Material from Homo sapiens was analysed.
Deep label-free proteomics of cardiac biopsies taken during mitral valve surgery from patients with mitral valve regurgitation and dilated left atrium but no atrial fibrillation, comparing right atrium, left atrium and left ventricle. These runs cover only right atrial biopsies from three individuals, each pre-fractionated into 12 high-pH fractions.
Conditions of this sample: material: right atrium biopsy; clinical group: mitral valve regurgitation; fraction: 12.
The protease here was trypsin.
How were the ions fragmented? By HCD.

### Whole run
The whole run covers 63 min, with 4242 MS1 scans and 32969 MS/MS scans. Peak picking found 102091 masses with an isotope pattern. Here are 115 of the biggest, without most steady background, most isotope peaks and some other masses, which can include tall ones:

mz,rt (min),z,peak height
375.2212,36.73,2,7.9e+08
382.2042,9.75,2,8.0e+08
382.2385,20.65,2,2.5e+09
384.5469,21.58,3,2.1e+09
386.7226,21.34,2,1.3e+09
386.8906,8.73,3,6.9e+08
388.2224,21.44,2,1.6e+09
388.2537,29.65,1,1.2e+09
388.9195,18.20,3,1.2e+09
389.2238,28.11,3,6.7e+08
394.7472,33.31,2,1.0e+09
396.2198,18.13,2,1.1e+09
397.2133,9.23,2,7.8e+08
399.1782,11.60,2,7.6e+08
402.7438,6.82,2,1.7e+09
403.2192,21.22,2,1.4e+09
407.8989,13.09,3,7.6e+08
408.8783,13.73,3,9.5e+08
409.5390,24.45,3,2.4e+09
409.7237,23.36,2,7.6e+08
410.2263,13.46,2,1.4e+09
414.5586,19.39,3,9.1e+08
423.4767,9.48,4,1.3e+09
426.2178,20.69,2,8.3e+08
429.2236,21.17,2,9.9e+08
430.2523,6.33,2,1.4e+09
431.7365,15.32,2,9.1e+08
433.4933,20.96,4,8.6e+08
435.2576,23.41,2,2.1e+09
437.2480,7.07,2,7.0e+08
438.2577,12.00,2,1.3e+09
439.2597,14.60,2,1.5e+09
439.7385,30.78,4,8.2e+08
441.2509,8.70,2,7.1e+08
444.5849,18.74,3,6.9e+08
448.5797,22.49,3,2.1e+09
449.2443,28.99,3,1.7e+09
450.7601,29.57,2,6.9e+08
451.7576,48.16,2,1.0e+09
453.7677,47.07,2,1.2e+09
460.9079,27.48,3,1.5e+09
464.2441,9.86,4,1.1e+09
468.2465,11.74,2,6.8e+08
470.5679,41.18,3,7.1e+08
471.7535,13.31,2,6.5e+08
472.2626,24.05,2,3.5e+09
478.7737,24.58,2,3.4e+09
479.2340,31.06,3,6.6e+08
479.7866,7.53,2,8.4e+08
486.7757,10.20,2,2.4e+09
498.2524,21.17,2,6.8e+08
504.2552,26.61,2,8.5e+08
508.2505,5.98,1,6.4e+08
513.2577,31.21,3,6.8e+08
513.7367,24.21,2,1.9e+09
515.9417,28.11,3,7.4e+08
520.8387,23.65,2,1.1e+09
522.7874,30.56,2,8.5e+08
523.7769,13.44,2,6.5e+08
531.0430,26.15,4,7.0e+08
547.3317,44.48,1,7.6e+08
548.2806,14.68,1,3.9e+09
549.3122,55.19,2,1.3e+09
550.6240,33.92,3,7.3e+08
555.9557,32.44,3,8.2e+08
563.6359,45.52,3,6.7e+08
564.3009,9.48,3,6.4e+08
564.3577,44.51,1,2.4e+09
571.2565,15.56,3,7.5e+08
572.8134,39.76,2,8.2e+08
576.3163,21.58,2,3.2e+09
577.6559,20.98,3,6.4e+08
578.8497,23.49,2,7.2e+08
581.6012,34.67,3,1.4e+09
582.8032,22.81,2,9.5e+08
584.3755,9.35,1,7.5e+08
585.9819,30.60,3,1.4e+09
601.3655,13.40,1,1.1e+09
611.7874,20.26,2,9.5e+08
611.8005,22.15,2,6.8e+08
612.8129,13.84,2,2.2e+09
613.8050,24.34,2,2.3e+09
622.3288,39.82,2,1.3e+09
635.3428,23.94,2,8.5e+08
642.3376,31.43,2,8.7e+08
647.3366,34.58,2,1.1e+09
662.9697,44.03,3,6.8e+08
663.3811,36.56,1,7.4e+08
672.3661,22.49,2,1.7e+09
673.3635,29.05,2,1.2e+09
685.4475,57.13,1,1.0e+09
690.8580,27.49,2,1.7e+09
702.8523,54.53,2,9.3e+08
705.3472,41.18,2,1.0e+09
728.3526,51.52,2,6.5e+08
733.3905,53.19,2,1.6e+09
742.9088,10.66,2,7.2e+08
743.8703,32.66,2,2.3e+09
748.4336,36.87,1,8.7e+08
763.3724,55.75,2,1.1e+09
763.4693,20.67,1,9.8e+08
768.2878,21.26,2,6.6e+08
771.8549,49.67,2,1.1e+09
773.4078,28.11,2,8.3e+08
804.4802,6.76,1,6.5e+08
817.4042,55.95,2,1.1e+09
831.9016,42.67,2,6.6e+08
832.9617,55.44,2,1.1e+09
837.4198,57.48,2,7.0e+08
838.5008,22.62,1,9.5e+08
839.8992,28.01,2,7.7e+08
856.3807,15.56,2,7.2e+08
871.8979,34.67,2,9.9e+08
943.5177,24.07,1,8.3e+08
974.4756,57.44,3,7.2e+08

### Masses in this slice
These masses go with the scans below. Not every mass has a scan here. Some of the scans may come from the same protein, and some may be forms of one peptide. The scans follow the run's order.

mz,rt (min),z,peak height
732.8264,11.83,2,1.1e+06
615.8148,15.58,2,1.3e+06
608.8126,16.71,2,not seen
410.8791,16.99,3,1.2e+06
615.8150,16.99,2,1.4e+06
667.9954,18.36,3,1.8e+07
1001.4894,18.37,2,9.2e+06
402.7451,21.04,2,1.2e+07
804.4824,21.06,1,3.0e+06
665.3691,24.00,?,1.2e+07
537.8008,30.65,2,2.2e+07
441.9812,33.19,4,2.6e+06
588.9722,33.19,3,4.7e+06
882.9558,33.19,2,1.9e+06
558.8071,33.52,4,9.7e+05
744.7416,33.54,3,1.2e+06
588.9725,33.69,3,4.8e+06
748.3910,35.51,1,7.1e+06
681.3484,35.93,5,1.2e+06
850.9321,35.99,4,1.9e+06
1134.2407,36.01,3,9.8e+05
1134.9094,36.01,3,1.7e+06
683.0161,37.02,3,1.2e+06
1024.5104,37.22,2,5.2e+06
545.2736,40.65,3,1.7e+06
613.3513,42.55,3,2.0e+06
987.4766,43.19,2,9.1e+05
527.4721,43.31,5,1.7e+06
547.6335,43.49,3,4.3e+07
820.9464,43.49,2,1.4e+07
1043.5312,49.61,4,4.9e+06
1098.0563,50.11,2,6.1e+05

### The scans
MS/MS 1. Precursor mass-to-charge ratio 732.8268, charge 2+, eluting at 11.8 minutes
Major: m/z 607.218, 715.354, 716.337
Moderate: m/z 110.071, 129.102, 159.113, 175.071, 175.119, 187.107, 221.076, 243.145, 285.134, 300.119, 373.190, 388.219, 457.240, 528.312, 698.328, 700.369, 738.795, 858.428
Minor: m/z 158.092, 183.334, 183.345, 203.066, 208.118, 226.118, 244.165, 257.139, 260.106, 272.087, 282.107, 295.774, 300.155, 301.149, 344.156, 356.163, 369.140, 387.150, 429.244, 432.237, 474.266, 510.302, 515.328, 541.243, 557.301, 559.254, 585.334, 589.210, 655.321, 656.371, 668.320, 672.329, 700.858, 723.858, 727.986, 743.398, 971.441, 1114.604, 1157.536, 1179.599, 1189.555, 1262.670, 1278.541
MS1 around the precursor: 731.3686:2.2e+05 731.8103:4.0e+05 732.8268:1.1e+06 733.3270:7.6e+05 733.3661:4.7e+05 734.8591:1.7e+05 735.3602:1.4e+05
Labelled peaks:
* 221.076 = y2+ +SD
* 607.218 = y6+
* 1278.541 = y13+
* 187.107 = b2+ +SV
* 301.149 = b3+ +N
* 429.244 = b4+ +K
* 528.312 = b5+ +V
* 585.334 = b6+ +G
* 656.371 = b7+ +A
* 743.398 = b8+ +S
* 858.428 = b9+ +D
* 1157.536 = b12+ +PSD
* 203.066 = y2-H2O+
* 589.210 = y6-H2O+
* 510.302 = b5-H2O+
* 159.113 = a2+
* 282.107 = internal SDP-H2O
* 300.119 = internal SDP
* 387.150 = internal SDPS
Top hit: SVNKVGASDPSDSSD 99%
Source protein: Titin (TTN, Q8WZ42)

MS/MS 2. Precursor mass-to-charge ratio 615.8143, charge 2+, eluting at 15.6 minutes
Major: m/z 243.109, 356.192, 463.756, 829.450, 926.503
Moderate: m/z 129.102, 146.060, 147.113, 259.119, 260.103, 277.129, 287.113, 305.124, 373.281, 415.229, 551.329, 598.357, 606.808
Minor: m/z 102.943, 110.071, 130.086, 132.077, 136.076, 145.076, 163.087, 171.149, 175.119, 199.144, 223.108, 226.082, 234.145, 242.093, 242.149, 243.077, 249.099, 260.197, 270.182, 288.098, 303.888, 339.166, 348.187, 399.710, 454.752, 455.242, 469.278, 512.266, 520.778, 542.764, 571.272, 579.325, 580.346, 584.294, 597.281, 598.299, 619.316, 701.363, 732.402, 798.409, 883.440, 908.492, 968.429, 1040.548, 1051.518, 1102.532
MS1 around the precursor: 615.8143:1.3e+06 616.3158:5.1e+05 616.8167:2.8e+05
Labelled peaks:
* 147.113 = y1+ +K
* 234.145 = y2+ +S
* 348.187 = y4+ +GG
* 619.316 = y6+ +RD
* 732.402 = y7+ +L
* 829.450 = y8+ +P
* 415.229 = y8++
* 926.503 = y9+ +P
* 463.756 = y9++
* 1040.548 = y10+ +N
* 520.778 = y10++
* 305.124 = b2+ +W[+3.9949]N
* 883.440 = b7+
* 542.764 = b10++ +GGS
* 129.102 = y1-H2O+
* 130.086 = y1-NH3+
* 223.108 = y5-H2O++
* 908.492 = y9-H2O+
* 454.752 = y9-H2O++
* 455.242 = y9-NH3++
* 512.266 = y10-NH3++
* 287.113 = b2-H2O+
* 288.098 = b2-NH3+
* 163.087 = a1+
* 277.129 = a2+
* 606.808 = precursor-H2O++
* 579.325 = internal PPLRD
Top hit: W[+3.9949]NPPLRDGGSK 90%
Source protein: Titin (TTN, Q8WZ42)

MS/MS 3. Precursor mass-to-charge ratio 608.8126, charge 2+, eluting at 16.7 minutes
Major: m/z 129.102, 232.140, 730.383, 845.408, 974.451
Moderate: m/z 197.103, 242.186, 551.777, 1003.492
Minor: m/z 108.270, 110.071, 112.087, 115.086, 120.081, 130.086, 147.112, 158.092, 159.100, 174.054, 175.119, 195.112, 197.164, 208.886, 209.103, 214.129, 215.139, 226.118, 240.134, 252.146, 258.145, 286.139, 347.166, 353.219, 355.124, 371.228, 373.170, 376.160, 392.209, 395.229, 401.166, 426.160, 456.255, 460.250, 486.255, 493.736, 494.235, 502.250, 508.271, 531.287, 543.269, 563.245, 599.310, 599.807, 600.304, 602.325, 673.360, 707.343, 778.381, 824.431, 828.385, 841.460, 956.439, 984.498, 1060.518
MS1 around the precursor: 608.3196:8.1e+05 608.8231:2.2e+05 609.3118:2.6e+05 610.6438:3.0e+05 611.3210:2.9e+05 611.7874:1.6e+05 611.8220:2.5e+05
Labelled peaks:
* 175.119 = y1+ +R
* 707.343 = y5+
* 778.381 = y6+ +A
* 1003.492 = y8+ +PQ
* 502.250 = y8++
* 214.129 = b2+ +GR
* 824.431 = b8+
* 158.092 = y1-NH3+
* 376.160 = y2-NH3+
* 493.736 = y8-NH3++
* 197.103 = b2-NH3+
* 599.807 = precursor-H2O++
* 600.304 = precursor-NH3++
* 112.087 = Imm-R-NH3
* 494.235 = y8-NH3++ M+1
Top hit: GRPQATVNW[+31.9898]R 90%
Source protein: Titin (TTN, Q8WZ42)

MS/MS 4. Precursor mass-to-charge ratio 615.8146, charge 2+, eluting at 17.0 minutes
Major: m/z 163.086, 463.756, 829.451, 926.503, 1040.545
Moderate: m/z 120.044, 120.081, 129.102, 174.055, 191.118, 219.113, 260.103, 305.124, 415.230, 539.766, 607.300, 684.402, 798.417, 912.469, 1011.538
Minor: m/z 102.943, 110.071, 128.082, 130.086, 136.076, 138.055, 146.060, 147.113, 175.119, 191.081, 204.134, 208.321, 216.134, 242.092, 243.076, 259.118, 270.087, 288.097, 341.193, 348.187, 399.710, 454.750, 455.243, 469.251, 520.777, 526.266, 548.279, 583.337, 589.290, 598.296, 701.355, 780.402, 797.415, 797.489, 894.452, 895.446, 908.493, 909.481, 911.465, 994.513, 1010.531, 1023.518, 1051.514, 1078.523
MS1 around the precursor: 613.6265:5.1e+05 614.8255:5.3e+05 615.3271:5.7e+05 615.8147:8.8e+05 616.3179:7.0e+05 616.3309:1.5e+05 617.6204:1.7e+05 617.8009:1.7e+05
The same precursor as scan 2. Shared peaks include scan 2's y1+, y4+, y8+, y8++, y9+, y9++, y10+ and y10++.
Labelled peaks:
* 147.113 = y1+ +K
* 348.187 = y4+ +GGS
* 829.451 = y8+
* 415.230 = y8++
* 926.503 = y9+ +P
* 463.756 = y9++
* 1040.545 = y10+ +N
* 520.777 = y10++
* 305.124 = b2+ +W[+3.9949]N
* 129.102 = y1-H2O+
* 130.086 = y1-NH3+
* 216.134 = y2-H2O+
* 908.493 = y9-H2O+
* 909.481 = y9-NH3+
* 454.750 = y9-H2O++
* 455.243 = y9-NH3++
* 1023.518 = y10-NH3+
* 288.097 = b2-NH3+
* 163.086 = a1+
* 607.300 = precursor-NH3++
Top hit: W[+3.9949]NPPLRDGGSK 90%
Source protein: Titin (TTN, Q8WZ42)

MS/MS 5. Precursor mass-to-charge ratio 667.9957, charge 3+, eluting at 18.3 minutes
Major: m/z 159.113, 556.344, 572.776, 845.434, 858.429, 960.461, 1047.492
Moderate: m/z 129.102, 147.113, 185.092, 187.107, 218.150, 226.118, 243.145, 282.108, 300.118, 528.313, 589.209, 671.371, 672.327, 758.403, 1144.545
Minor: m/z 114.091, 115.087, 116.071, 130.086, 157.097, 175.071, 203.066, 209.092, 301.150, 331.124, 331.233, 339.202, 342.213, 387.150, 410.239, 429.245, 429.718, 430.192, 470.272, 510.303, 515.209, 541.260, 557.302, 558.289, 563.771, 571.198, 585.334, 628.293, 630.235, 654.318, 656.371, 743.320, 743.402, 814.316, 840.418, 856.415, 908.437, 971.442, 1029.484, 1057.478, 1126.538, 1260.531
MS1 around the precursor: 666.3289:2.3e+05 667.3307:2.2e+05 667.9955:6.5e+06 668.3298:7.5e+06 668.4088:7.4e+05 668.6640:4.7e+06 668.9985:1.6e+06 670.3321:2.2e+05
Relative to scan 1, the neutral mass is about 537.33 Da heavier. Recurring here: scan 1's b2+, b3+, b4+, b5+, b6+, b7+, b8+ and b9+. Moved by the same mass: scan 1's y2+ to 758.403 (y7+ here), y6+ to 1144.545 (y11+ here).
Labelled peaks:
* 147.113 = y1+ +K
* 218.150 = y2+ +A
* 331.233 = y3+ +I
* 556.344 = y5+ +PQ
* 671.371 = y6+ +D
* 758.403 = y7+ +S
* 845.434 = y8+ +S
* 960.461 = y9+ +D
* 1047.492 = y10+ +S
* 1144.545 = y11+ +P
* 572.776 = y11++
* 908.437 = y18++
* 187.107 = b2+ +SV
* 301.150 = b3+ +N
* 429.245 = b4+ +K
* 528.313 = b5+ +V
* 585.334 = b6+ +G
* 656.371 = b7+ +A
* 743.402 = b8+ +S
* 858.429 = b9+ +D
* 429.718 = b9++
* 129.102 = y1-H2O+
* 130.086 = y1-NH3+
* 1029.484 = y10-H2O+
* 1126.538 = y11-H2O+
* 563.771 = y11-H2O++
* 510.303 = b5-H2O+
* 840.418 = b9-H2O+
* 159.113 = a2+
* 157.097 = internal VG
* 175.071 = internal SS
* 185.092 = internal PS
* 203.066 = internal SD
* 226.118 = internal PQ
* 243.145 = internal NK
* 282.108 = internal SDP-H2O
* 300.118 = internal SDP
* 331.124 = internal GASD
* 339.202 = internal PQI
* 342.213 = internal VNK
* 387.150 = internal SDPS
* 410.239 = internal PQIA
* 589.209 = internal PSDSSD
Top hit: SVNKVGASDPSDSSDPQIAK 99%
Source protein: Titin (TTN, Q8WZ42)

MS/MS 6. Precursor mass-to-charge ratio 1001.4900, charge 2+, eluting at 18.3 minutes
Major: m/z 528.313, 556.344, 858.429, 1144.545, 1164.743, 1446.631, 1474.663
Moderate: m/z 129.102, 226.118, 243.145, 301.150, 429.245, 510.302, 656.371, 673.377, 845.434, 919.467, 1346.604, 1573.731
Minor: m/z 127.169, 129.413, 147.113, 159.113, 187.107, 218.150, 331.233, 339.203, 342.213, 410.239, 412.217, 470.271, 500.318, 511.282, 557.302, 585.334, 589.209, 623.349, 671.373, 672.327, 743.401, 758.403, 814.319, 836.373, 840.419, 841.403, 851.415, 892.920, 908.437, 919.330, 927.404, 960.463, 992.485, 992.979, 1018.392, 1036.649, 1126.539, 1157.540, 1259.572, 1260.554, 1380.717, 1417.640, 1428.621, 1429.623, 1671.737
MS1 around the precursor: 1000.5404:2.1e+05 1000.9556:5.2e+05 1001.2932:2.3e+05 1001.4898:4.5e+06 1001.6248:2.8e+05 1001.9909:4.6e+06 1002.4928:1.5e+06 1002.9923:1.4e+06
The same neutral mass as scan 5, in a different charge state and at about the same time. Recurring here: scan 5's y3+, y5+, y6+, y7+, y8+, y9+, y11+ and y18++.
Labelled peaks:
* 147.113 = y1+ +K
* 218.150 = y2+ +A
* 331.233 = y3+ +I
* 556.344 = y5+ +PQ
* 671.373 = y6+ +D
* 758.403 = y7+ +S
* 845.434 = y8+ +S
* 960.463 = y9+ +D
* 1144.545 = y11+ +PS
* 1259.572 = y12+ +D
* 1346.604 = y13+ +S
* 1417.640 = y14+ +A
* 1474.663 = y15+ +G
* 1573.731 = y16+ +V
* 851.415 = y17++ +K
* 908.437 = y18++ +N
* 187.107 = b2+ +SV
* 301.150 = b3+ +N
* 429.245 = b4+ +K
* 528.313 = b5+ +V
* 585.334 = b6+ +G
* 656.371 = b7+ +A
* 743.401 = b8+ +S
* 858.429 = b9+ +D
* 1157.540 = b12+ +PSD
* 1446.631 = b15+ +SSD
* 1671.737 = b17+ +PQ
* 836.373 = b17++
* 892.920 = b18++ +I
* 129.102 = y1-H2O+
* 1126.539 = y11-H2O+
* 412.217 = b4-NH3+
* 510.302 = b5-H2O+
* 511.282 = b5-NH3+
* 840.419 = b9-H2O+
* 841.403 = b9-NH3+
* 1428.621 = b15-H2O+
* 159.113 = a2+
* 500.318 = a5+
* 992.485 = precursor-H2O++
* 992.979 = precursor-NH3++
* 226.118 = internal PQ
* 243.145 = internal NK
* 339.203 = internal PQI
* 342.213 = internal VNK
* 410.239 = internal PQIA
* 589.209 = internal PSDSSD
* 1429.623 = b15-H2O+ M+1
Top hit: SVNKVGASDPSDSSDPQIAK 99%
Source protein: Titin (TTN, Q8WZ42)

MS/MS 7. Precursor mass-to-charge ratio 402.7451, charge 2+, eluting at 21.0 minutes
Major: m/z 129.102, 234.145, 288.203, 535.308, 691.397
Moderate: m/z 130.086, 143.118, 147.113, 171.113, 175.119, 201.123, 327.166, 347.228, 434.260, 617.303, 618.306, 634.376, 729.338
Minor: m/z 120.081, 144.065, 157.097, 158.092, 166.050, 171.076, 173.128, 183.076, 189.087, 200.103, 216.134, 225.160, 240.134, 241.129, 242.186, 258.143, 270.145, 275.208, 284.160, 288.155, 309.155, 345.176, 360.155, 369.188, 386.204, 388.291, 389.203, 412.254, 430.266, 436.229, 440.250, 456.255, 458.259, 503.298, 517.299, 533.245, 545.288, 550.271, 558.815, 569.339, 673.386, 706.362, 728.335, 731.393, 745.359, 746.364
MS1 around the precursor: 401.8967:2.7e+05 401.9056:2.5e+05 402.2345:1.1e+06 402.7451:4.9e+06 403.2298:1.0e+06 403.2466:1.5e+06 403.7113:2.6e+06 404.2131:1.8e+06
Labelled peaks:
* 147.113 = y1+ +K
* 234.145 = y2+ +S
* 347.228 = y3+ +I
* 434.260 = y4+ +S
* 535.308 = y5+ +T
* 634.376 = y6+ +V
* 691.397 = y7+ +G
* 171.113 = b2+ +LG
* 458.259 = b5+ +VTS
* 129.102 = y1-H2O+
* 130.086 = y1-NH3+
* 216.134 = y2-H2O+
* 517.299 = y5-H2O+
* 673.386 = y7-H2O+
* 440.250 = b5-H2O+
* 143.118 = a2+
* 242.186 = a3+
* 430.266 = a5+
* 157.097 = internal GV
* 171.076 = internal TS-H2O
* 173.128 = internal VT-CO
* 189.087 = internal TS
* 201.123 = internal VT
* 240.134 = internal GVT-H2O
* 258.143 = internal GVT
* 270.145 = internal VTS-H2O
* 288.155 = internal VTS
* 345.176 = internal GVTS
* 389.203 = internal TSIS
Top hit: LGVTSISK 99%
Source protein: Titin (TTN, Q8WZ42)

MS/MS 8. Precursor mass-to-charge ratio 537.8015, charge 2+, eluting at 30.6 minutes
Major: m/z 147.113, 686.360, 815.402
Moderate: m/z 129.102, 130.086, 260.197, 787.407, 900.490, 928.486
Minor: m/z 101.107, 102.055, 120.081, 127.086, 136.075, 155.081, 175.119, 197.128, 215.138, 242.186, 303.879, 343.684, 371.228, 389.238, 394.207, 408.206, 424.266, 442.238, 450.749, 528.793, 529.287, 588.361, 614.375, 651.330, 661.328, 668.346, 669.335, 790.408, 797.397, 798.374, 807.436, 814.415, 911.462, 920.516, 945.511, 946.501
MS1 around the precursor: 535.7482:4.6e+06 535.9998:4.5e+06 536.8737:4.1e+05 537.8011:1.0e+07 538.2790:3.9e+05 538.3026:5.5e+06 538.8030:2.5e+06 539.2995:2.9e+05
Labelled peaks:
* 147.113 = y1+ +K
* 260.197 = y2+ +I
* 389.238 = y3+ +E
* 651.330 = y5+ +FD
* 807.436 = y6+ +R
* 920.516 = y7+ +I
* 155.081 = b2+ +GP
* 424.266 = b4+ +IR
* 686.360 = b6+ +FD
* 343.684 = b6++
* 815.402 = b7+ +E
* 408.206 = b7++
* 928.486 = b8+ +I
* 129.102 = y1-H2O+
* 130.086 = y1-NH3+
* 242.186 = y2-H2O+
* 371.228 = y3-H2O+
* 790.408 = y6-NH3+
* 668.346 = b6-H2O+
* 669.335 = b6-NH3+
* 797.397 = b7-H2O+
* 798.374 = b7-NH3+
* 911.462 = b8-NH3+
* 127.086 = a2+
* 787.407 = a7+
* 900.490 = a8+
* 528.793 = precursor-H2O++
* 529.287 = precursor-NH3++
* 101.107 = Imm-K
* 102.055 = Imm-E
* 120.081 = Imm-F
Top hit: GPIRFDEIK 99%
Source protein: Titin (TTN, Q8WZ42)

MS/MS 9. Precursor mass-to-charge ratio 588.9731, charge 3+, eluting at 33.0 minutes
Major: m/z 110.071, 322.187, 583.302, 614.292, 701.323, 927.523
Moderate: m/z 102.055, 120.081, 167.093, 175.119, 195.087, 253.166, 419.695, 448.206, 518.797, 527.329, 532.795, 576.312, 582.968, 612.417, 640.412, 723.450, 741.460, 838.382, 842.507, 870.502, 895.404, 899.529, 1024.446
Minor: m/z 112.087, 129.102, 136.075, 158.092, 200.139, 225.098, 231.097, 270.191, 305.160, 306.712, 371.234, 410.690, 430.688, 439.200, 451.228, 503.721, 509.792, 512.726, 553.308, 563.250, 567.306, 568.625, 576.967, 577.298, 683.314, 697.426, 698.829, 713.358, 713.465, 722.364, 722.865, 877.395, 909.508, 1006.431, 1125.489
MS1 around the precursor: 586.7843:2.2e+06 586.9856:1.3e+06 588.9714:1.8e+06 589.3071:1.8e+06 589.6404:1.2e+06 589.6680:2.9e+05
Labelled peaks:
* 175.119 = y1+ +R
* 322.187 = y2+ +F
* 451.228 = y3+ +E
* 614.292 = y4+ +Y
* 701.323 = y5+ +S
* 838.382 = y6+ +H
* 419.695 = y6++
* 895.404 = y7+ +G
* 448.206 = y7++
* 1024.446 = y8+ +E
* 512.726 = y8++
* 1125.489 = y9+ +T
* 563.250 = y9++
* 698.829 = y12++ +TGL
* 270.191 = b2+ +LR
* 527.329 = b5+ +VTG
* 640.412 = b6+ +L
* 741.460 = b7+ +T
* 371.234 = b7++
* 870.502 = b8+ +E
* 927.523 = b9+ +G
* 532.795 = b10++ +H
* 576.312 = b11++ +S
* 722.364 = b13++ +YE
* 158.092 = y1-NH3+
* 305.160 = y2-NH3+
* 683.314 = y5-H2O+
* 410.690 = y6-H2O++
* 877.395 = y7-H2O+
* 439.200 = y7-H2O++
* 1006.431 = y8-H2O+
* 503.721 = y8-H2O++
* 253.166 = b2-NH3+
* 723.450 = b7-H2O+
* 909.508 = b9-H2O+
* 567.306 = b11-H2O++
* 713.358 = b13-H2O++
* 612.417 = a6+
* 713.465 = a7+
* 842.507 = a8+
* 899.529 = a9+
* 582.968 = precursor-H2O+++
* 167.093 = internal GH-CO
* 195.087 = internal GH
* 225.098 = internal HS
* 231.097 = internal TE
* 102.055 = Imm-E
* 110.071 = Imm-H
* 112.087 = Imm-R-NH3
* 120.081 = Imm-F
* 136.075 = Imm-Y
* 583.302 = precursor-H2O+++ M+1
* 722.865 = b13++ M+1
Top hit: LRVTGLTEGHSYEFR 99%
Source protein: Titin (TTN, Q8WZ42)

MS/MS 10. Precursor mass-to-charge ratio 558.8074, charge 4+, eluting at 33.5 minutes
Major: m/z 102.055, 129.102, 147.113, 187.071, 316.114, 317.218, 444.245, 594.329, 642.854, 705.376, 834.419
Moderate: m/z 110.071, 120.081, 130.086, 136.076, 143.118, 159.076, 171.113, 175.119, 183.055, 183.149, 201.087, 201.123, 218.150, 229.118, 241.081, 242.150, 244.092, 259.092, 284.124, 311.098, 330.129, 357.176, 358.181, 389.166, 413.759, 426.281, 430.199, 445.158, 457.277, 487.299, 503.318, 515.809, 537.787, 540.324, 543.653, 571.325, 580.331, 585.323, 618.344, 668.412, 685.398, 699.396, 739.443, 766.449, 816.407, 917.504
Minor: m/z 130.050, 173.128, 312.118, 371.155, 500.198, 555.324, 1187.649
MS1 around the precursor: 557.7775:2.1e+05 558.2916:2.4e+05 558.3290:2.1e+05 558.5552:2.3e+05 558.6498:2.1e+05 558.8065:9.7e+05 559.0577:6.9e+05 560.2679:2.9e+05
Labelled peaks:
* 147.113 = y1+ +K
* 218.150 = y2+ +A
* 317.218 = y3+ +V
* 503.318 = y5+ +SV
* 618.344 = y6+ +D
* 705.376 = y7+ +S
* 834.419 = y8+ +E
* 426.281 = b4+
* 540.324 = b5+ +N
* 668.412 = b6+ +K
* 1187.649 = b11+
* 594.329 = b11++
* 642.854 = b12++ +P
* 699.396 = b13++ +L
* 129.102 = y1-H2O+
* 130.086 = y1-NH3+
* 201.123 = y2-NH3+
* 816.407 = y8-H2O+
* 120.081 = b2-NH3++
* 585.323 = b11-H2O++
* 143.118 = internal AV-CO
* 159.076 = internal GE-CO
* 171.113 = internal AV
* 187.071 = internal GE
* 284.124 = internal GEP
* 357.176 = internal GIGE
* 389.166 = internal SDSV
* 102.055 = Imm-E
* 136.076 = Imm-Y
Top hit: VRAVNKYGIGEPLESDSVVAK via the M+1 peak 99%
Source protein: Titin (TTN, Q8WZ42)

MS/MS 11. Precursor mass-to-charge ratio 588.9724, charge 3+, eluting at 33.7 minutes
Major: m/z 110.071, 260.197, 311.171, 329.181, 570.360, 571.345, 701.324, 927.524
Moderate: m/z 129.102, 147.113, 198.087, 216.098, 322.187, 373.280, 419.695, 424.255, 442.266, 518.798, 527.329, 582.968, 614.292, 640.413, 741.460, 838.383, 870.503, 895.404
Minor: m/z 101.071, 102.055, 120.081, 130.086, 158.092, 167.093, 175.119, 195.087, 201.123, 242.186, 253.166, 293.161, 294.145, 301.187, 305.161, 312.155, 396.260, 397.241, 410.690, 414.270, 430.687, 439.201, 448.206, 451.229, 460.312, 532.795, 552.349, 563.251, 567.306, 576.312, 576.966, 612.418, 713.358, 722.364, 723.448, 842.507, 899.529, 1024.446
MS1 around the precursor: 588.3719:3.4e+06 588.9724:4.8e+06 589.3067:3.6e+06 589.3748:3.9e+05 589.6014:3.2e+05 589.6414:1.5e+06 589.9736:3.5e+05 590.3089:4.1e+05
Same precursor as scan 9. The peaks in common include scan 9's y4+, y5+, y6+, y6++, y7+, y7++, y8+ and y9++.
Labelled peaks:
* 175.119 = y1+ +R
* 322.187 = y2+ +F
* 451.229 = y3+ +E
* 614.292 = y4+ +Y
* 701.324 = y5+ +S
* 838.383 = y6+ +H
* 419.695 = y6++
* 895.404 = y7+ +G
* 448.206 = y7++
* 1024.446 = y8+ +E
* 563.251 = y9++ +T
* 527.329 = b5+
* 640.413 = b6+ +L
* 741.460 = b7+ +T
* 870.503 = b8+ +E
* 927.524 = b9+ +G
* 532.795 = b10++ +H
* 576.312 = b11++ +S
* 722.364 = b13++ +YE
* 158.092 = y1-NH3+
* 305.161 = y2-NH3+
* 410.690 = y6-H2O++
* 439.201 = y7-H2O++
* 253.166 = b2-NH3+
* 723.448 = b7-H2O+
* 567.306 = b11-H2O++
* 713.358 = b13-H2O++
* 612.418 = a6+
* 842.507 = a8+
* 899.529 = a9+
* 582.968 = precursor-H2O+++
* 167.093 = internal GH-CO
* 195.087 = internal GH
* 201.123 = internal VT
* 102.055 = Imm-E
* 110.071 = Imm-H
* 120.081 = Imm-F
Top hit: LRVTGLTEGHSYEFR 99%
Source protein: Titin (TTN, Q8WZ42)

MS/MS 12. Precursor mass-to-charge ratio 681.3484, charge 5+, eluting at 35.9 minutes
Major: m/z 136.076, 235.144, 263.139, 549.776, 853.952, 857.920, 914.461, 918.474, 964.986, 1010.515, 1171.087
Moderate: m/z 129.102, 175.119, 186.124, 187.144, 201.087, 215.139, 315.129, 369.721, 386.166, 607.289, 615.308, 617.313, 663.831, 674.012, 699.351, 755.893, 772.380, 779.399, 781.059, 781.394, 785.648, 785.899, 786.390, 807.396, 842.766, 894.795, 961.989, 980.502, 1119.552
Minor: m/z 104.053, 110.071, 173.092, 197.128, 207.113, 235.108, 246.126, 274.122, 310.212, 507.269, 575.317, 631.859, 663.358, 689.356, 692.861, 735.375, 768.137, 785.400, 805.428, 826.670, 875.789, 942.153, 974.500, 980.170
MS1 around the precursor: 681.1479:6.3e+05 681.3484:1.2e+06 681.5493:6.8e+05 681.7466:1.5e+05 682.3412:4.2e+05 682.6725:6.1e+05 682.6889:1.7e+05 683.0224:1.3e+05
Labelled peaks:
* 175.119 = y1+ +R
* 369.721 = y6++
* 549.776 = y9++ +AC[+57.0215]E
* 607.289 = y10++ +D
* 663.831 = y11++ +I
* 699.351 = y12++ +A
* 755.893 = y13++ +L
* 805.428 = y14++ +V
* 853.952 = y15++ +P
* 918.474 = y16++ +E
* 961.989 = y17++ +S
* 1010.515 = y18++ +P
* 674.012 = y18+++
* 1171.087 = y21++ +PSH
* 781.059 = y21+++
* 842.766 = y23+++ +GK
* 875.789 = y24+++ +V
* 894.795 = y25+++ +G
* 942.153 = y27+++ +AA
* 980.170 = y28+++ +N
* 263.139 = b2+ +VY
* 235.144 = a2+
* 173.092 = internal AE-CO
* 186.124 = internal GK
* 197.128 = internal PV
* 201.087 = internal AE
* 207.113 = internal YA-CO
* 235.108 = internal YA
* 310.212 = internal PVL
* 315.129 = internal AEN
* 386.166 = internal AENA
* 110.071 = Imm-H
* 136.076 = Imm-Y
* 781.394 = y21+++ M+1
* 980.502 = y28+++ M+1
Top hit: VYAENAAGVGKPSHPSEPVLAIDAC[+57.0215]EPPRNVR via the M+2 peak 98%
Source protein: Titin (TTN, Q8WZ42)

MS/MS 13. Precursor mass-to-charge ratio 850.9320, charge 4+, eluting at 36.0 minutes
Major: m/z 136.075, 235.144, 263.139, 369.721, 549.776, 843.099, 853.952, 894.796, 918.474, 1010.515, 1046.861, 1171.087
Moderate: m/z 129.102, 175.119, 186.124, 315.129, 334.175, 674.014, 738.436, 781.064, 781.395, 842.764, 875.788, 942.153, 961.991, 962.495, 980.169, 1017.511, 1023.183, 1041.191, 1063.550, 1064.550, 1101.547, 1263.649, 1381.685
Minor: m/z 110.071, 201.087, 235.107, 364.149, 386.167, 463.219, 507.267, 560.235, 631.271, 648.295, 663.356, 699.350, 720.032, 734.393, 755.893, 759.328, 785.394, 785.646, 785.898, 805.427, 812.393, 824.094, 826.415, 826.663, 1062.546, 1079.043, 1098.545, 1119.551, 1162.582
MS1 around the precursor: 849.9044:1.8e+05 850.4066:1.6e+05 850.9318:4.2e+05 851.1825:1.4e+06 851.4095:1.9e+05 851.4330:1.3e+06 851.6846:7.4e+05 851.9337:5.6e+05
Labelled peaks:
* 175.119 = y1+ +R
* 738.436 = y6+
* 369.721 = y6++
* 1098.545 = y9+ +AC[+57.0215]E
* 549.776 = y9++
* 699.350 = y12++ +AID
* 755.893 = y13++ +L
* 805.427 = y14++ +V
* 853.952 = y15++ +P
* 918.474 = y16++ +E
* 961.991 = y17++ +S
* 1010.515 = y18++ +P
* 674.014 = y18+++
* 1079.043 = y19++ +H
* 1171.087 = y21++ +PS
* 781.064 = y21+++
* 1263.649 = y23++ +GK
* 842.764 = y23+++
* 875.788 = y24+++ +V
* 894.796 = y25+++ +G
* 942.153 = y27+++ +AA
* 980.169 = y28+++ +N
* 1023.183 = y29+++ +E
* 1046.861 = y30+++ +A
* 785.394 = y30++++
* 263.139 = b2+ +VY
* 334.175 = b3+ +A
* 463.219 = b4+ +E
* 648.295 = b6+ +NA
* 1381.685 = b14+
* 1162.582 = y21-NH3++
* 560.235 = b5-NH3+
* 631.271 = b6-NH3+
* 759.328 = b8-NH3+
* 235.144 = a2+
* 186.124 = internal GK
* 201.087 = internal AE
* 235.107 = internal YA
* 315.129 = internal AEN
* 364.149 = internal YAE
* 386.167 = internal AENA
* 110.071 = Imm-H
* 136.075 = Imm-Y
* 781.395 = y21+++ M+1
* 785.646 = y30++++ M+1
* 785.898 = y30++++ M+2
* 843.099 = y23+++ M+1
* 962.495 = y17++ M+1
Top hit: VYAENAAGVGKPSHPSEPVLAIDAC[+57.0215]EPPRNVR 99%
Source protein: Titin (TTN, Q8WZ42)

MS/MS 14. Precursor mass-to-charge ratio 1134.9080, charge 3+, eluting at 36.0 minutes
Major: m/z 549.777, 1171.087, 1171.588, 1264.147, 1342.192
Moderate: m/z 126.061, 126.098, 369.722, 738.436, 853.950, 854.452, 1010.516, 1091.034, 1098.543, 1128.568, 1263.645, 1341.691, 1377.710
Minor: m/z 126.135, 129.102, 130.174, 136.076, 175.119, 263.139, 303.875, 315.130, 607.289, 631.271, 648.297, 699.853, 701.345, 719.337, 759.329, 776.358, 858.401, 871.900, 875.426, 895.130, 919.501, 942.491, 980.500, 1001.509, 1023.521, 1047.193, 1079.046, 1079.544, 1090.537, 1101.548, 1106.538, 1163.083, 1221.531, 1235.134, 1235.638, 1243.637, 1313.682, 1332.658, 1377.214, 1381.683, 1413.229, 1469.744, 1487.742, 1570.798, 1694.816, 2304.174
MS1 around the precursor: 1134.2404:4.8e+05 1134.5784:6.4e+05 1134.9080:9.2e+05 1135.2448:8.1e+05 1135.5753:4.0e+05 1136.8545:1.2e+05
Labelled peaks:
* 175.119 = y1+ +R
* 738.436 = y6+
* 369.722 = y6++
* 1098.543 = y9+ +AC[+57.0215]E
* 549.777 = y9++
* 607.289 = y10++ +D
* 853.950 = y15++
* 1010.516 = y18++ +PSE
* 1079.046 = y19++ +H
* 1171.087 = y21++ +PS
* 1235.134 = y22++ +K
* 1263.645 = y23++ +G
* 1341.691 = y25++ +GV
* 1377.214 = y26++ +A
* 1469.744 = y28++ +NA
* 263.139 = b2+ +VY
* 648.297 = b6+
* 719.337 = b7+ +A
* 776.358 = b8+ +G
* 875.426 = b9+ +V
* 1381.683 = b14+
* 1694.816 = b17+ +PSE
* 1001.509 = y18-H2O++
* 631.271 = b6-NH3+
* 759.329 = b8-NH3+
* 858.401 = b9-NH3+
* 1128.568 = precursor-NH3+++
* 315.130 = internal AEN
* 136.076 = Imm-Y
* 854.452 = y15++ M+1
* 1079.544 = y19++ M+1
* 1171.588 = y21++ M+1
* 1235.638 = y22++ M+1
* 1264.147 = y23++ M+1
* 1342.192 = y25++ M+1
* 1377.710 = y26++ M+1
Top hit: VYAENAAGVGKPSHPSEPVLAIDAC[+57.0215]EPPRNVR via the M+2 peak 90%
Source protein: Titin (TTN, Q8WZ42)

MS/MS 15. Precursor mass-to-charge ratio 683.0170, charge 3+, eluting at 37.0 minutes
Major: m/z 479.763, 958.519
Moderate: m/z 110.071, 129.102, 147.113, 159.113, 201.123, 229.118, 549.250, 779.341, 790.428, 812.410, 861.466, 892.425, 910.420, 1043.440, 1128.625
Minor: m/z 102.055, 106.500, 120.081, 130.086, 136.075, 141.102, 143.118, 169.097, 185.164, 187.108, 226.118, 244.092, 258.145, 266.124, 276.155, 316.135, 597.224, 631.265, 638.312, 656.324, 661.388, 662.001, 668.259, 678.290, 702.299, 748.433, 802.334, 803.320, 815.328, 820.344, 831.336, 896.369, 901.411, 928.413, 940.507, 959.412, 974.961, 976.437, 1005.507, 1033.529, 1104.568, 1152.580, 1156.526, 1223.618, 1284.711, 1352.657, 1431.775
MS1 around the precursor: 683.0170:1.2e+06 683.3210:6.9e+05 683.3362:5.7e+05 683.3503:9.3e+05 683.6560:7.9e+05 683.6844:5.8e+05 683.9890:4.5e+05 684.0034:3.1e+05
Labelled peaks:
* 147.113 = y1+ +K
* 661.388 = y6+
* 790.428 = y7+ +E
* 861.466 = y8+ +A
* 958.519 = y9+ +P
* 479.763 = y9++
* 1128.625 = y11+ +GI
* 1284.711 = y13+ +GV
* 1431.775 = y14+ +F
* 187.108 = b2+ +VS
* 820.344 = b8+
* 976.437 = b10+ +VG
* 129.102 = y1-H2O+
* 130.086 = y1-NH3+
* 940.507 = y9-H2O+
* 169.097 = b2-H2O+
* 226.118 = b3-H2O+
* 802.334 = b8-H2O+
* 803.320 = b8-NH3+
* 901.411 = b9-H2O+
* 959.412 = b10-NH3+
* 892.425 = b18-H2O++
* 159.113 = a2+
* 244.092 = internal EN
* 258.145 = internal KE
* 656.324 = internal PAETKE
* 102.055 = Imm-E
* 120.081 = Imm-F
Top hit: VSGENEFGVGIPAETKEGVK 99%
Source protein: Titin (TTN, Q8WZ42)
Probable co-eluting peptide: VEGTDGHEAFLLTEGSEEK/3 at m/z 683.32, with b2+ 229.118, y2+ 276.155, y5+ 549.250, y6+ 678.290, y7+ 779.341, b9+ 896.369, y9+ 1005.507, b10+ 1043.440, y10+ 1152.580, b11+ 1156.526, y11+ 1223.618, y12+ 1352.657

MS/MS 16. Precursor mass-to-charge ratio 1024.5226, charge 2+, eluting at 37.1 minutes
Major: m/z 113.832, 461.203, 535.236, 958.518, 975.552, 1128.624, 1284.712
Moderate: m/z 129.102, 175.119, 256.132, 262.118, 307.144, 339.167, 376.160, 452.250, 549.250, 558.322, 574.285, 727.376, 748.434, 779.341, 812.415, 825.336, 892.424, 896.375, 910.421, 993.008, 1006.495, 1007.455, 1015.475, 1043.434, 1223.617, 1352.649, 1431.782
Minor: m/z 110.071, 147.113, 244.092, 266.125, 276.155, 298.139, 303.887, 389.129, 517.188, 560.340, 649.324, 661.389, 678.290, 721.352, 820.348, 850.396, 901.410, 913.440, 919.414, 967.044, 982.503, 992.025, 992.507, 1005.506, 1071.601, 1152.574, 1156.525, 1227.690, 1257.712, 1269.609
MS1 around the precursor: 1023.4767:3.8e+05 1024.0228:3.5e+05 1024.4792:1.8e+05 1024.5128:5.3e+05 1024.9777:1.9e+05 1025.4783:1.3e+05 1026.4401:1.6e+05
Labelled peaks:
* 147.113 = y1+ +K
* 560.340 = y5+
* 661.389 = y6+ +T
* 958.518 = y9+ +PAE
* 1071.601 = y10+ +I
* 1128.624 = y11+ +G
* 1227.690 = y12+ +V
* 1284.712 = y13+ +G
* 1431.782 = y14+ +F
* 820.348 = b8+
* 919.414 = b9+ +V
* 129.102 = y1-H2O+
* 901.410 = b9-H2O+
* 892.424 = b18-H2O++
* 298.139 = internal PAE
Top hit: VSGENEFGVGIPAETKEGVK via the M+1 peak 90%
Source protein: Titin (TTN, Q8WZ42)

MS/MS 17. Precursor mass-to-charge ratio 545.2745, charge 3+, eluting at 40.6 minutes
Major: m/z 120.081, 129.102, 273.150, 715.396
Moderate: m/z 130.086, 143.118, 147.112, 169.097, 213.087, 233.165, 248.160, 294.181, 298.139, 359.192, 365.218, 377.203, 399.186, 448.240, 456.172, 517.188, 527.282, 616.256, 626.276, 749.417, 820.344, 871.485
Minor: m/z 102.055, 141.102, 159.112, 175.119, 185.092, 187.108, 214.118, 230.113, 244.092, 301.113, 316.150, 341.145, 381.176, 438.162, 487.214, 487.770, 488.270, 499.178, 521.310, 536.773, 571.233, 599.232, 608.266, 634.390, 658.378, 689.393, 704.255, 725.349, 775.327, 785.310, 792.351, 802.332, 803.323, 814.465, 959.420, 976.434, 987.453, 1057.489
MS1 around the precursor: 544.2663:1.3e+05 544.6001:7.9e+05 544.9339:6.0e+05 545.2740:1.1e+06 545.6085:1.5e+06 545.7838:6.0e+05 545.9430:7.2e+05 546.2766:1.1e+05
Compared with scan 15, this peptide measures about 413.23 Da lighter. The peaks in common include that scan's b2+, b8+, b10+ and y1+. Moved by the same mass, divided by the ion's charge: that scan's y6+ to 248.160 (y2+ here), y7+ to 377.203 (y3+ here), y8+ to 448.240 (y4+ here), y9++ to 273.150 (y5++ here), y11+ to 715.396 (y7+ here).
Labelled peaks:
* 147.112 = y1+ +K
* 248.160 = y2+ +T
* 377.203 = y3+ +E
* 448.240 = y4+ +A
* 273.150 = y5++ +P
* 658.378 = y6+ +I
* 715.396 = y7+ +G
* 814.465 = y8+ +V
* 871.485 = y9+ +G
* 187.108 = b2+ +VS
* 487.214 = b5+ +GEN
* 616.256 = b6+ +E
* 820.344 = b8+ +FG
* 976.434 = b10+ +VG
* 129.102 = y1-H2O+
* 130.086 = y1-NH3+
* 359.192 = y3-H2O+
* 527.282 = y5-H2O+
* 169.097 = b2-H2O+
* 599.232 = b6-NH3+
* 802.332 = b8-H2O+
* 803.323 = b8-NH3+
* 159.112 = a2+
* 792.351 = a8+
* 214.118 = internal GVG
* 244.092 = internal EN
* 298.139 = internal PAE
* 301.113 = internal GEN
* 399.186 = internal PAET
* 102.055 = Imm-E
* 120.081 = Imm-F
Top hit: VSGENEFGVGIPAETK 98%
Source protein: Titin (TTN, Q8WZ42)

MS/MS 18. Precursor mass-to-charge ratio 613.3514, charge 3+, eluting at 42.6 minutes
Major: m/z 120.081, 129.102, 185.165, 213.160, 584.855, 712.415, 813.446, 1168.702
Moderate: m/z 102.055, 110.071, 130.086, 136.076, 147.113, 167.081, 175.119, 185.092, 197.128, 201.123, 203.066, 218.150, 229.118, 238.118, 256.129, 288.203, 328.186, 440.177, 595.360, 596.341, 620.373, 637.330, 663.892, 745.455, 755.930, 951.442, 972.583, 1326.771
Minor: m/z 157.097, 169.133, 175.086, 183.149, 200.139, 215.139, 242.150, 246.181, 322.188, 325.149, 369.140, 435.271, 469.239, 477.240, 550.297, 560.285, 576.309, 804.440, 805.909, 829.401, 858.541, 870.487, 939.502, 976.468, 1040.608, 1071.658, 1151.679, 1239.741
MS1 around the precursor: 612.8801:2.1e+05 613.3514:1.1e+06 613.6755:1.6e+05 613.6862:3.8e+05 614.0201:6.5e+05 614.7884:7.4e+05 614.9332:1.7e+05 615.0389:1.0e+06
Labelled peaks:
* 147.113 = y1+ +K
* 246.181 = y2+ +V
* 745.455 = y6+
* 858.541 = y7+ +L
* 972.583 = y8+ +N
* 1071.658 = y9+ +V
* 1168.702 = y10+ +P
* 584.855 = y10++
* 1239.741 = y11+ +A
* 620.373 = y11++
* 1326.771 = y12+ +S
* 663.892 = y12++
* 712.415 = y13++ +P
* 755.930 = y14++ +S
* 813.446 = y15++ +D
* 213.160 = b2+ +VL
* 328.186 = b3+ +D
* 129.102 = y1-H2O+
* 130.086 = y1-NH3+
* 1151.679 = y10-NH3+
* 804.440 = y15-H2O++
* 185.165 = a2+
* 157.097 = internal SP-CO
* 167.081 = internal SP-H2O
* 169.133 = internal PV-CO
* 185.092 = internal SP
* 197.128 = internal PV
* 201.123 = internal LD-CO
* 203.066 = internal DS
* 215.139 = internal LT
* 229.118 = internal LD
* 238.118 = internal PSA-H2O
* 256.129 = internal PSA
* 102.055 = Imm-E
Top hit: VLDSPSAPVNLTIREVK 99%
Source protein: Titin (TTN, Q8WZ42)

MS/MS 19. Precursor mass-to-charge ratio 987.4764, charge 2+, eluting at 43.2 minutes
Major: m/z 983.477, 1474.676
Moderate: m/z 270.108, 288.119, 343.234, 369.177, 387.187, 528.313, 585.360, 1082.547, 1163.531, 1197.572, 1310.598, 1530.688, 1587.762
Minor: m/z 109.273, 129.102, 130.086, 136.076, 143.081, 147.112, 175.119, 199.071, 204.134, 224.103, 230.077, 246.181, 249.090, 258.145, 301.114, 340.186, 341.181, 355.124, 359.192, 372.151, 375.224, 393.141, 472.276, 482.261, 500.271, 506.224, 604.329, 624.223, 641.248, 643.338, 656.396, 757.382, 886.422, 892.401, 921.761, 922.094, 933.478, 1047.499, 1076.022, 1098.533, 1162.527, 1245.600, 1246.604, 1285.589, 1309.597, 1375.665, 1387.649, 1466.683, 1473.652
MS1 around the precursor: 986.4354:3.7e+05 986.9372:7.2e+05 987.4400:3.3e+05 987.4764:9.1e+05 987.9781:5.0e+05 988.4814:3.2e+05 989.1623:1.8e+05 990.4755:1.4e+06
Labelled peaks:
* 147.112 = y1+ +K
* 246.181 = y2+ +V
* 343.234 = y3+ +P
* 528.313 = y6+ +GGA
* 643.338 = y7+ +D
* 757.382 = y8+ +N
* 886.422 = y9+ +E
* 983.477 = y10+ +P
* 1082.547 = y11+ +V
* 1197.572 = y12+ +D
* 1387.649 = y13+ +W[+3.9949]
* 1474.676 = y14+ +S
* 1587.762 = y15+ +L
* 288.119 = b3+ +ESA
* 387.187 = b4+ +V
* 500.271 = b5+ +L
* 892.401 = b8+ +SW[+3.9949]D
* 129.102 = y1-H2O+
* 130.086 = y1-NH3+
* 199.071 = b2-H2O+
* 270.108 = b3-H2O+
* 369.177 = b4-H2O+
* 482.261 = b5-H2O+
* 359.192 = a4+
* 472.276 = a5+
* 230.077 = internal ND
* 258.145 = internal SAV
* 301.114 = internal DGGA
* 393.141 = internal SW[+3.9949]D
* 506.224 = internal LSW[+3.9949]D
Top hit: ESAVLSW[+3.9949]DVPENDGGAPVK 90%
Source protein: Titin (TTN, Q8WZ42)

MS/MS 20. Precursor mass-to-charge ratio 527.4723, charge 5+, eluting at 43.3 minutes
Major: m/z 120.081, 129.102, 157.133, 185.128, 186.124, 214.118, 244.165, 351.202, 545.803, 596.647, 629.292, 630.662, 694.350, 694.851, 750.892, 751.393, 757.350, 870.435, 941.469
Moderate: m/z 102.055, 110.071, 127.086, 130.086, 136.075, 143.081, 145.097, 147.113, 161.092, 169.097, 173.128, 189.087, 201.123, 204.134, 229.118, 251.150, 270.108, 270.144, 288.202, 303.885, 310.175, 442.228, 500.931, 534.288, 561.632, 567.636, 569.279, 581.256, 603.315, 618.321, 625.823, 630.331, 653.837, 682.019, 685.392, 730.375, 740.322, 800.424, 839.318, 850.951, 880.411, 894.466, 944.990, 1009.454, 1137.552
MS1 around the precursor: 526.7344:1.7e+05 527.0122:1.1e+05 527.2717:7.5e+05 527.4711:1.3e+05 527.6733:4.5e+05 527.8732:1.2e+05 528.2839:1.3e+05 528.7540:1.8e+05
Labelled peaks:
* 147.113 = y1+ +K
* 204.134 = y2+ +G
* 351.202 = y3+ +F
* 581.256 = y5+ +DD
* 880.411 = y8+ +GNK
* 1009.454 = y9+ +E
* 1137.552 = y10+ +K
* 569.279 = y10++
* 625.823 = y11++ +I
* 694.350 = y12++ +H
* 750.892 = y13++ +L
* 500.931 = y13+++
* 800.424 = y14++ +V
* 850.951 = y15++ +T
* 567.636 = y15+++
* 894.466 = y16++ +S
* 596.647 = y16+++
* 944.990 = y17++ +T
* 630.331 = y17+++
* 214.118 = b2+ +VN
* 442.228 = b4+ +VE
* 129.102 = y1-H2O+
* 130.086 = y1-NH3+
* 186.124 = a2+
* 161.092 = internal TS-CO
* 173.128 = internal TV-CO
* 189.087 = internal TS
* 201.123 = internal TV
* 229.118 = internal VE
* 251.150 = internal LH
* 102.055 = Imm-E
* 110.071 = Imm-H
* 120.081 = Imm-F
* 630.662 = y17+++ M+1
* 694.851 = y12++ M+1
* 751.393 = y13++ M+1
Top hit: VNVEETATSTVLHIKEGNKDDFGK via the M+2 peak 99%
Source protein: Titin (TTN, Q8WZ42)

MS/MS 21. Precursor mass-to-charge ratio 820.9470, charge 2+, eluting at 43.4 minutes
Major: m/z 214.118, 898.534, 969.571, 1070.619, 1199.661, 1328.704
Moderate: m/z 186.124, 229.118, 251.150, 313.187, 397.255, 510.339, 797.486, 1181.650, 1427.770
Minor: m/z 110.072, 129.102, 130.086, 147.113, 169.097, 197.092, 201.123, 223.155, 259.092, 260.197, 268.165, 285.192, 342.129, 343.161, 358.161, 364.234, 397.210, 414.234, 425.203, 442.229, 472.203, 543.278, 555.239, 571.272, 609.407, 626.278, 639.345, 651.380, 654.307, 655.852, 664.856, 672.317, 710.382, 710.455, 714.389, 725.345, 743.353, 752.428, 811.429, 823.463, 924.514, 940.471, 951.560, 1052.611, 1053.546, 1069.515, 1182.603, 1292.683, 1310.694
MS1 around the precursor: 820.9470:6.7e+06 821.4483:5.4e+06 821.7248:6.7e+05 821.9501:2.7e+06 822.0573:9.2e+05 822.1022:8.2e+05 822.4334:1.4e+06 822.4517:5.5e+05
Labelled peaks:
* 147.113 = y1+ +K
* 260.197 = y2+ +I
* 397.255 = y3+ +H
* 510.339 = y4+ +L
* 609.407 = y5+ +V
* 710.455 = y6+ +T
* 797.486 = y7+ +S
* 898.534 = y8+ +T
* 969.571 = y9+ +A
* 1070.619 = y10+ +T
* 1199.661 = y11+ +E
* 1328.704 = y12+ +E
* 664.856 = y12++
* 1427.770 = y13+ +V
* 714.389 = y13++
* 214.118 = b2+ +VN
* 313.187 = b3+ +V
* 442.229 = b4+ +E
* 571.272 = b5+ +E
* 672.317 = b6+ +T
* 743.353 = b7+ +A
* 129.102 = y1-H2O+
* 130.086 = y1-NH3+
* 951.560 = y9-H2O+
* 1052.611 = y10-H2O+
* 1181.650 = y11-H2O+
* 1310.694 = y12-H2O+
* 655.852 = y12-H2O++
* 197.092 = b2-NH3+
* 425.203 = b4-NH3+
* 654.307 = b6-H2O+
* 725.345 = b7-H2O+
* 186.124 = a2+
* 285.192 = a3+
* 414.234 = a4+
* 543.278 = a5+
* 201.123 = internal TV
* 223.155 = internal LH-CO
* 229.118 = internal VE
* 251.150 = internal LH
* 259.092 = internal EE
* 343.161 = internal NVE
* 358.161 = internal VEE
* 364.234 = internal LHI
* 472.203 = internal NVEE
* 110.072 = Imm-H
Top hit: VNVEETATSTVLHIK 99%
Source protein: Titin (TTN, Q8WZ42)

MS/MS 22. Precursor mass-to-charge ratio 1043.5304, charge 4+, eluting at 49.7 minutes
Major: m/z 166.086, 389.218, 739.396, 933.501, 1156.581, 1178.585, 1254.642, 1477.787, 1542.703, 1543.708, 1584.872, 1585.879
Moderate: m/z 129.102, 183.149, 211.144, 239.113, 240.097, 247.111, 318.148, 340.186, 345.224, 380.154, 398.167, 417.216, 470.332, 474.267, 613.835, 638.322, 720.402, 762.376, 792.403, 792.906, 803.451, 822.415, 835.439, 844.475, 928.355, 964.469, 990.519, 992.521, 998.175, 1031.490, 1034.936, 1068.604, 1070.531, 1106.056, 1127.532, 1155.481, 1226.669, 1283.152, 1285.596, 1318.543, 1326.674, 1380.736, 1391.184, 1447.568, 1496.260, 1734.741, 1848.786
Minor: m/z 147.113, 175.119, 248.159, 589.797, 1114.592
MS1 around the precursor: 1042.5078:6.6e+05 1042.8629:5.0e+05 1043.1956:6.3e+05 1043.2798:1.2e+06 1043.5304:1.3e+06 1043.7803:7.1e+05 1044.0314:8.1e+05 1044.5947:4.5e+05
Labelled peaks:
* 147.113 = y1+ +K
* 248.159 = y2+ +T
* 844.475 = y8+
* 1226.669 = y12+
* 613.835 = y12++
* 1380.736 = y14+ +PG
* 1477.787 = y15+ +P
* 739.396 = y15++
* 803.451 = y16++ +K
* 933.501 = y18++ +PY
* 990.519 = y19++ +N
* 1070.531 = y20++ +C[+57.0215]
* 1106.056 = y21++ +A
* 1156.581 = y22++ +T
* 1254.642 = y24++ +PV
* 1283.152 = y25++ +G
* 1326.674 = y26++ +S
* 1391.184 = y27++ +E
* 1496.260 = y29++ +PL
* 247.111 = b2+ +VM[+15.9949]
* 318.148 = b3+ +A
* 417.216 = b4+ +V
* 822.415 = b7+ +NKY
* 992.521 = b9+ +GI
* 1178.585 = b11+ +GE
* 589.797 = b11++
* 638.322 = b12++ +P
* 129.102 = y1-H2O+
* 1114.592 = b11-CH4SO+
* 389.218 = a4+
* 183.149 = internal PL-CO
* 211.144 = internal PL
* 340.186 = internal EPL
Top hit: VM[+15.9949]AVNKYGIGEPLESGPVTAC[+57.0215]NPYKPPGPPSTPEVSAITK via the M+2 peak 99%
Source protein: Titin (TTN, Q8WZ42)

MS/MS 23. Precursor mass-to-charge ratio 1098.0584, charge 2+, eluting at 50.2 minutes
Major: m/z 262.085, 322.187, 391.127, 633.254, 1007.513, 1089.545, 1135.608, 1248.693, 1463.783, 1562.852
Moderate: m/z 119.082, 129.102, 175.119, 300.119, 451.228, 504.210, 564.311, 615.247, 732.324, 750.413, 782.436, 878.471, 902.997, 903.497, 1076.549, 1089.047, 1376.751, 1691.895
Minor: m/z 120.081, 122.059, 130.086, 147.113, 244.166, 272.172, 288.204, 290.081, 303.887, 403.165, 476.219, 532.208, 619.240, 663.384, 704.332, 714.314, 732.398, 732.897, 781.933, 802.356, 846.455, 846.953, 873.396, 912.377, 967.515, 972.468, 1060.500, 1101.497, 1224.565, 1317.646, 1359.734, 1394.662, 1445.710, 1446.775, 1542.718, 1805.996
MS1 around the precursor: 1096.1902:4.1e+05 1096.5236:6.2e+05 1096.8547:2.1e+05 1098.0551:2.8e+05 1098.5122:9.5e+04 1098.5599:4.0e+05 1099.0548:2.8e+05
Labelled peaks:
* 175.119 = y1+ +R
* 322.187 = y2+ +F
* 451.228 = y3+ +E
* 564.311 = y4+ +L
* 663.384 = y5+ +V
* 750.413 = y6+ +S
* 878.471 = y7+ +Q
* 1007.513 = y8+ +E
* 1135.608 = y9+ +K
* 1248.693 = y10+ +L
* 1376.751 = y11+ +Q
* 1463.783 = y12+ +S
* 732.398 = y12++
* 1562.852 = y13+ +V
* 781.933 = y13++
* 1691.895 = y14+ +E
* 846.455 = y14++
* 902.997 = y15++ +I
* 967.515 = y16++ +E
* 262.085 = b2+ +TC[+57.0215]
* 391.127 = b3+ +E
* 504.210 = b4+ +I
* 633.254 = b5+ +E
* 732.324 = b6+ +V
* 1060.500 = b9+ +SQL
* 1359.734 = y11-NH3+
* 615.247 = b5-H2O+
* 714.314 = b6-H2O+
* 476.219 = a4+
* 704.332 = a6+
* 1089.047 = precursor-H2O++
* 1089.545 = precursor-NH3++
* 290.081 = internal C[+57.0215]E
* 403.165 = internal C[+57.0215]EI
* 532.208 = internal C[+57.0215]EIE
* 120.081 = Imm-F
* 732.897 = y12++ M+1
* 782.436 = y13++ M+1
* 846.953 = y14++ M+1
* 903.497 = y15++ M+1
Top hit: TC[+57.0215]EIEVSQLKEQSVLEFR 99%
Source protein: Titin (TTN, Q8WZ42)

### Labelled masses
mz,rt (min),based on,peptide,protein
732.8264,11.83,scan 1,SVNKVGASDPSDSSD,TTN
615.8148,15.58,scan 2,W[+3.9949]NPPLRDGGSK,TTN
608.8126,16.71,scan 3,GRPQATVNW[+31.9898]R,TTN
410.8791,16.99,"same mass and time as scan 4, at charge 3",W[+3.9949]NPPLRDGGSK,TTN
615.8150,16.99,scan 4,W[+3.9949]NPPLRDGGSK,TTN
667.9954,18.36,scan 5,SVNKVGASDPSDSSDPQIAK,TTN
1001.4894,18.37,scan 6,SVNKVGASDPSDSSDPQIAK,TTN
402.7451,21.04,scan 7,LGVTSISK,TTN
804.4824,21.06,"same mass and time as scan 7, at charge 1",LGVTSISK,TTN
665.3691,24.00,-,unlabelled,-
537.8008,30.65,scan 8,GPIRFDEIK,TTN
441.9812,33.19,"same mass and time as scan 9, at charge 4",LRVTGLTEGHSYEFR,TTN
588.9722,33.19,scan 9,LRVTGLTEGHSYEFR,TTN
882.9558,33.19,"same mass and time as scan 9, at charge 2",LRVTGLTEGHSYEFR,TTN
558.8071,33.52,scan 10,VRAVNKYGIGEPLESDSVVAK via the M+1 peak,TTN
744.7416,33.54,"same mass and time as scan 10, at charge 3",VRAVNKYGIGEPLESDSVVAK via the M+1 peak,TTN
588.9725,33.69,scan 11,LRVTGLTEGHSYEFR,TTN
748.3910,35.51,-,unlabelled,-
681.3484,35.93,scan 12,VYAENAAGVGKPSHPSEPVLAIDAC[+57.0215]EPPRNVR via the M+2 peak,TTN
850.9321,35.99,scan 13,VYAENAAGVGKPSHPSEPVLAIDAC[+57.0215]EPPRNVR,TTN
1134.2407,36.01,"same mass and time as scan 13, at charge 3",VYAENAAGVGKPSHPSEPVLAIDAC[+57.0215]EPPRNVR,TTN
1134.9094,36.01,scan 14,VYAENAAGVGKPSHPSEPVLAIDAC[+57.0215]EPPRNVR via the M+2 peak,TTN
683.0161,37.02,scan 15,VSGENEFGVGIPAETKEGVK,TTN
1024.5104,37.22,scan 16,VSGENEFGVGIPAETKEGVK via the M+1 peak,TTN
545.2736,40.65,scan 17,VSGENEFGVGIPAETK,TTN
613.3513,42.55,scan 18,VLDSPSAPVNLTIREVK,TTN
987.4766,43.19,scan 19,ESAVLSW[+3.9949]DVPENDGGAPVK,TTN
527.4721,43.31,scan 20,VNVEETATSTVLHIKEGNKDDFGK via the M+2 peak,TTN
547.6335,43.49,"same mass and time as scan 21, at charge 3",VNVEETATSTVLHIK,TTN
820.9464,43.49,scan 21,VNVEETATSTVLHIK,TTN
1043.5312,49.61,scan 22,VM[+15.9949]AVNKYGIGEPLESGPVTAC[+57.0215]NPYKPPGPPSTPEVSAITK via the M+2 peak,TTN
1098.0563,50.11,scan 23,TC[+57.0215]EIEVSQLKEQSVLEFR,TTN

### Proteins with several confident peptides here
- Scans 1, 2, 3, 4, 5, 6, 7, 8, 9, 10, 11, 12, 13, 14, 15, 16, 17, 18, 19, 20, 21, 22 and 23: 17 peptides of Titin (TTN, Q8WZ42). These scans cover residues 25285-25308, 25803-25842, 25888-25902, 26122-26138, 26347-26356, 27086-27105, 27219-27237, 27278-27297, 27308-27315, 27671-27702, 27967-27987, 28444-28461, 28589-28597 and 28802-28812 of its 34350 residues.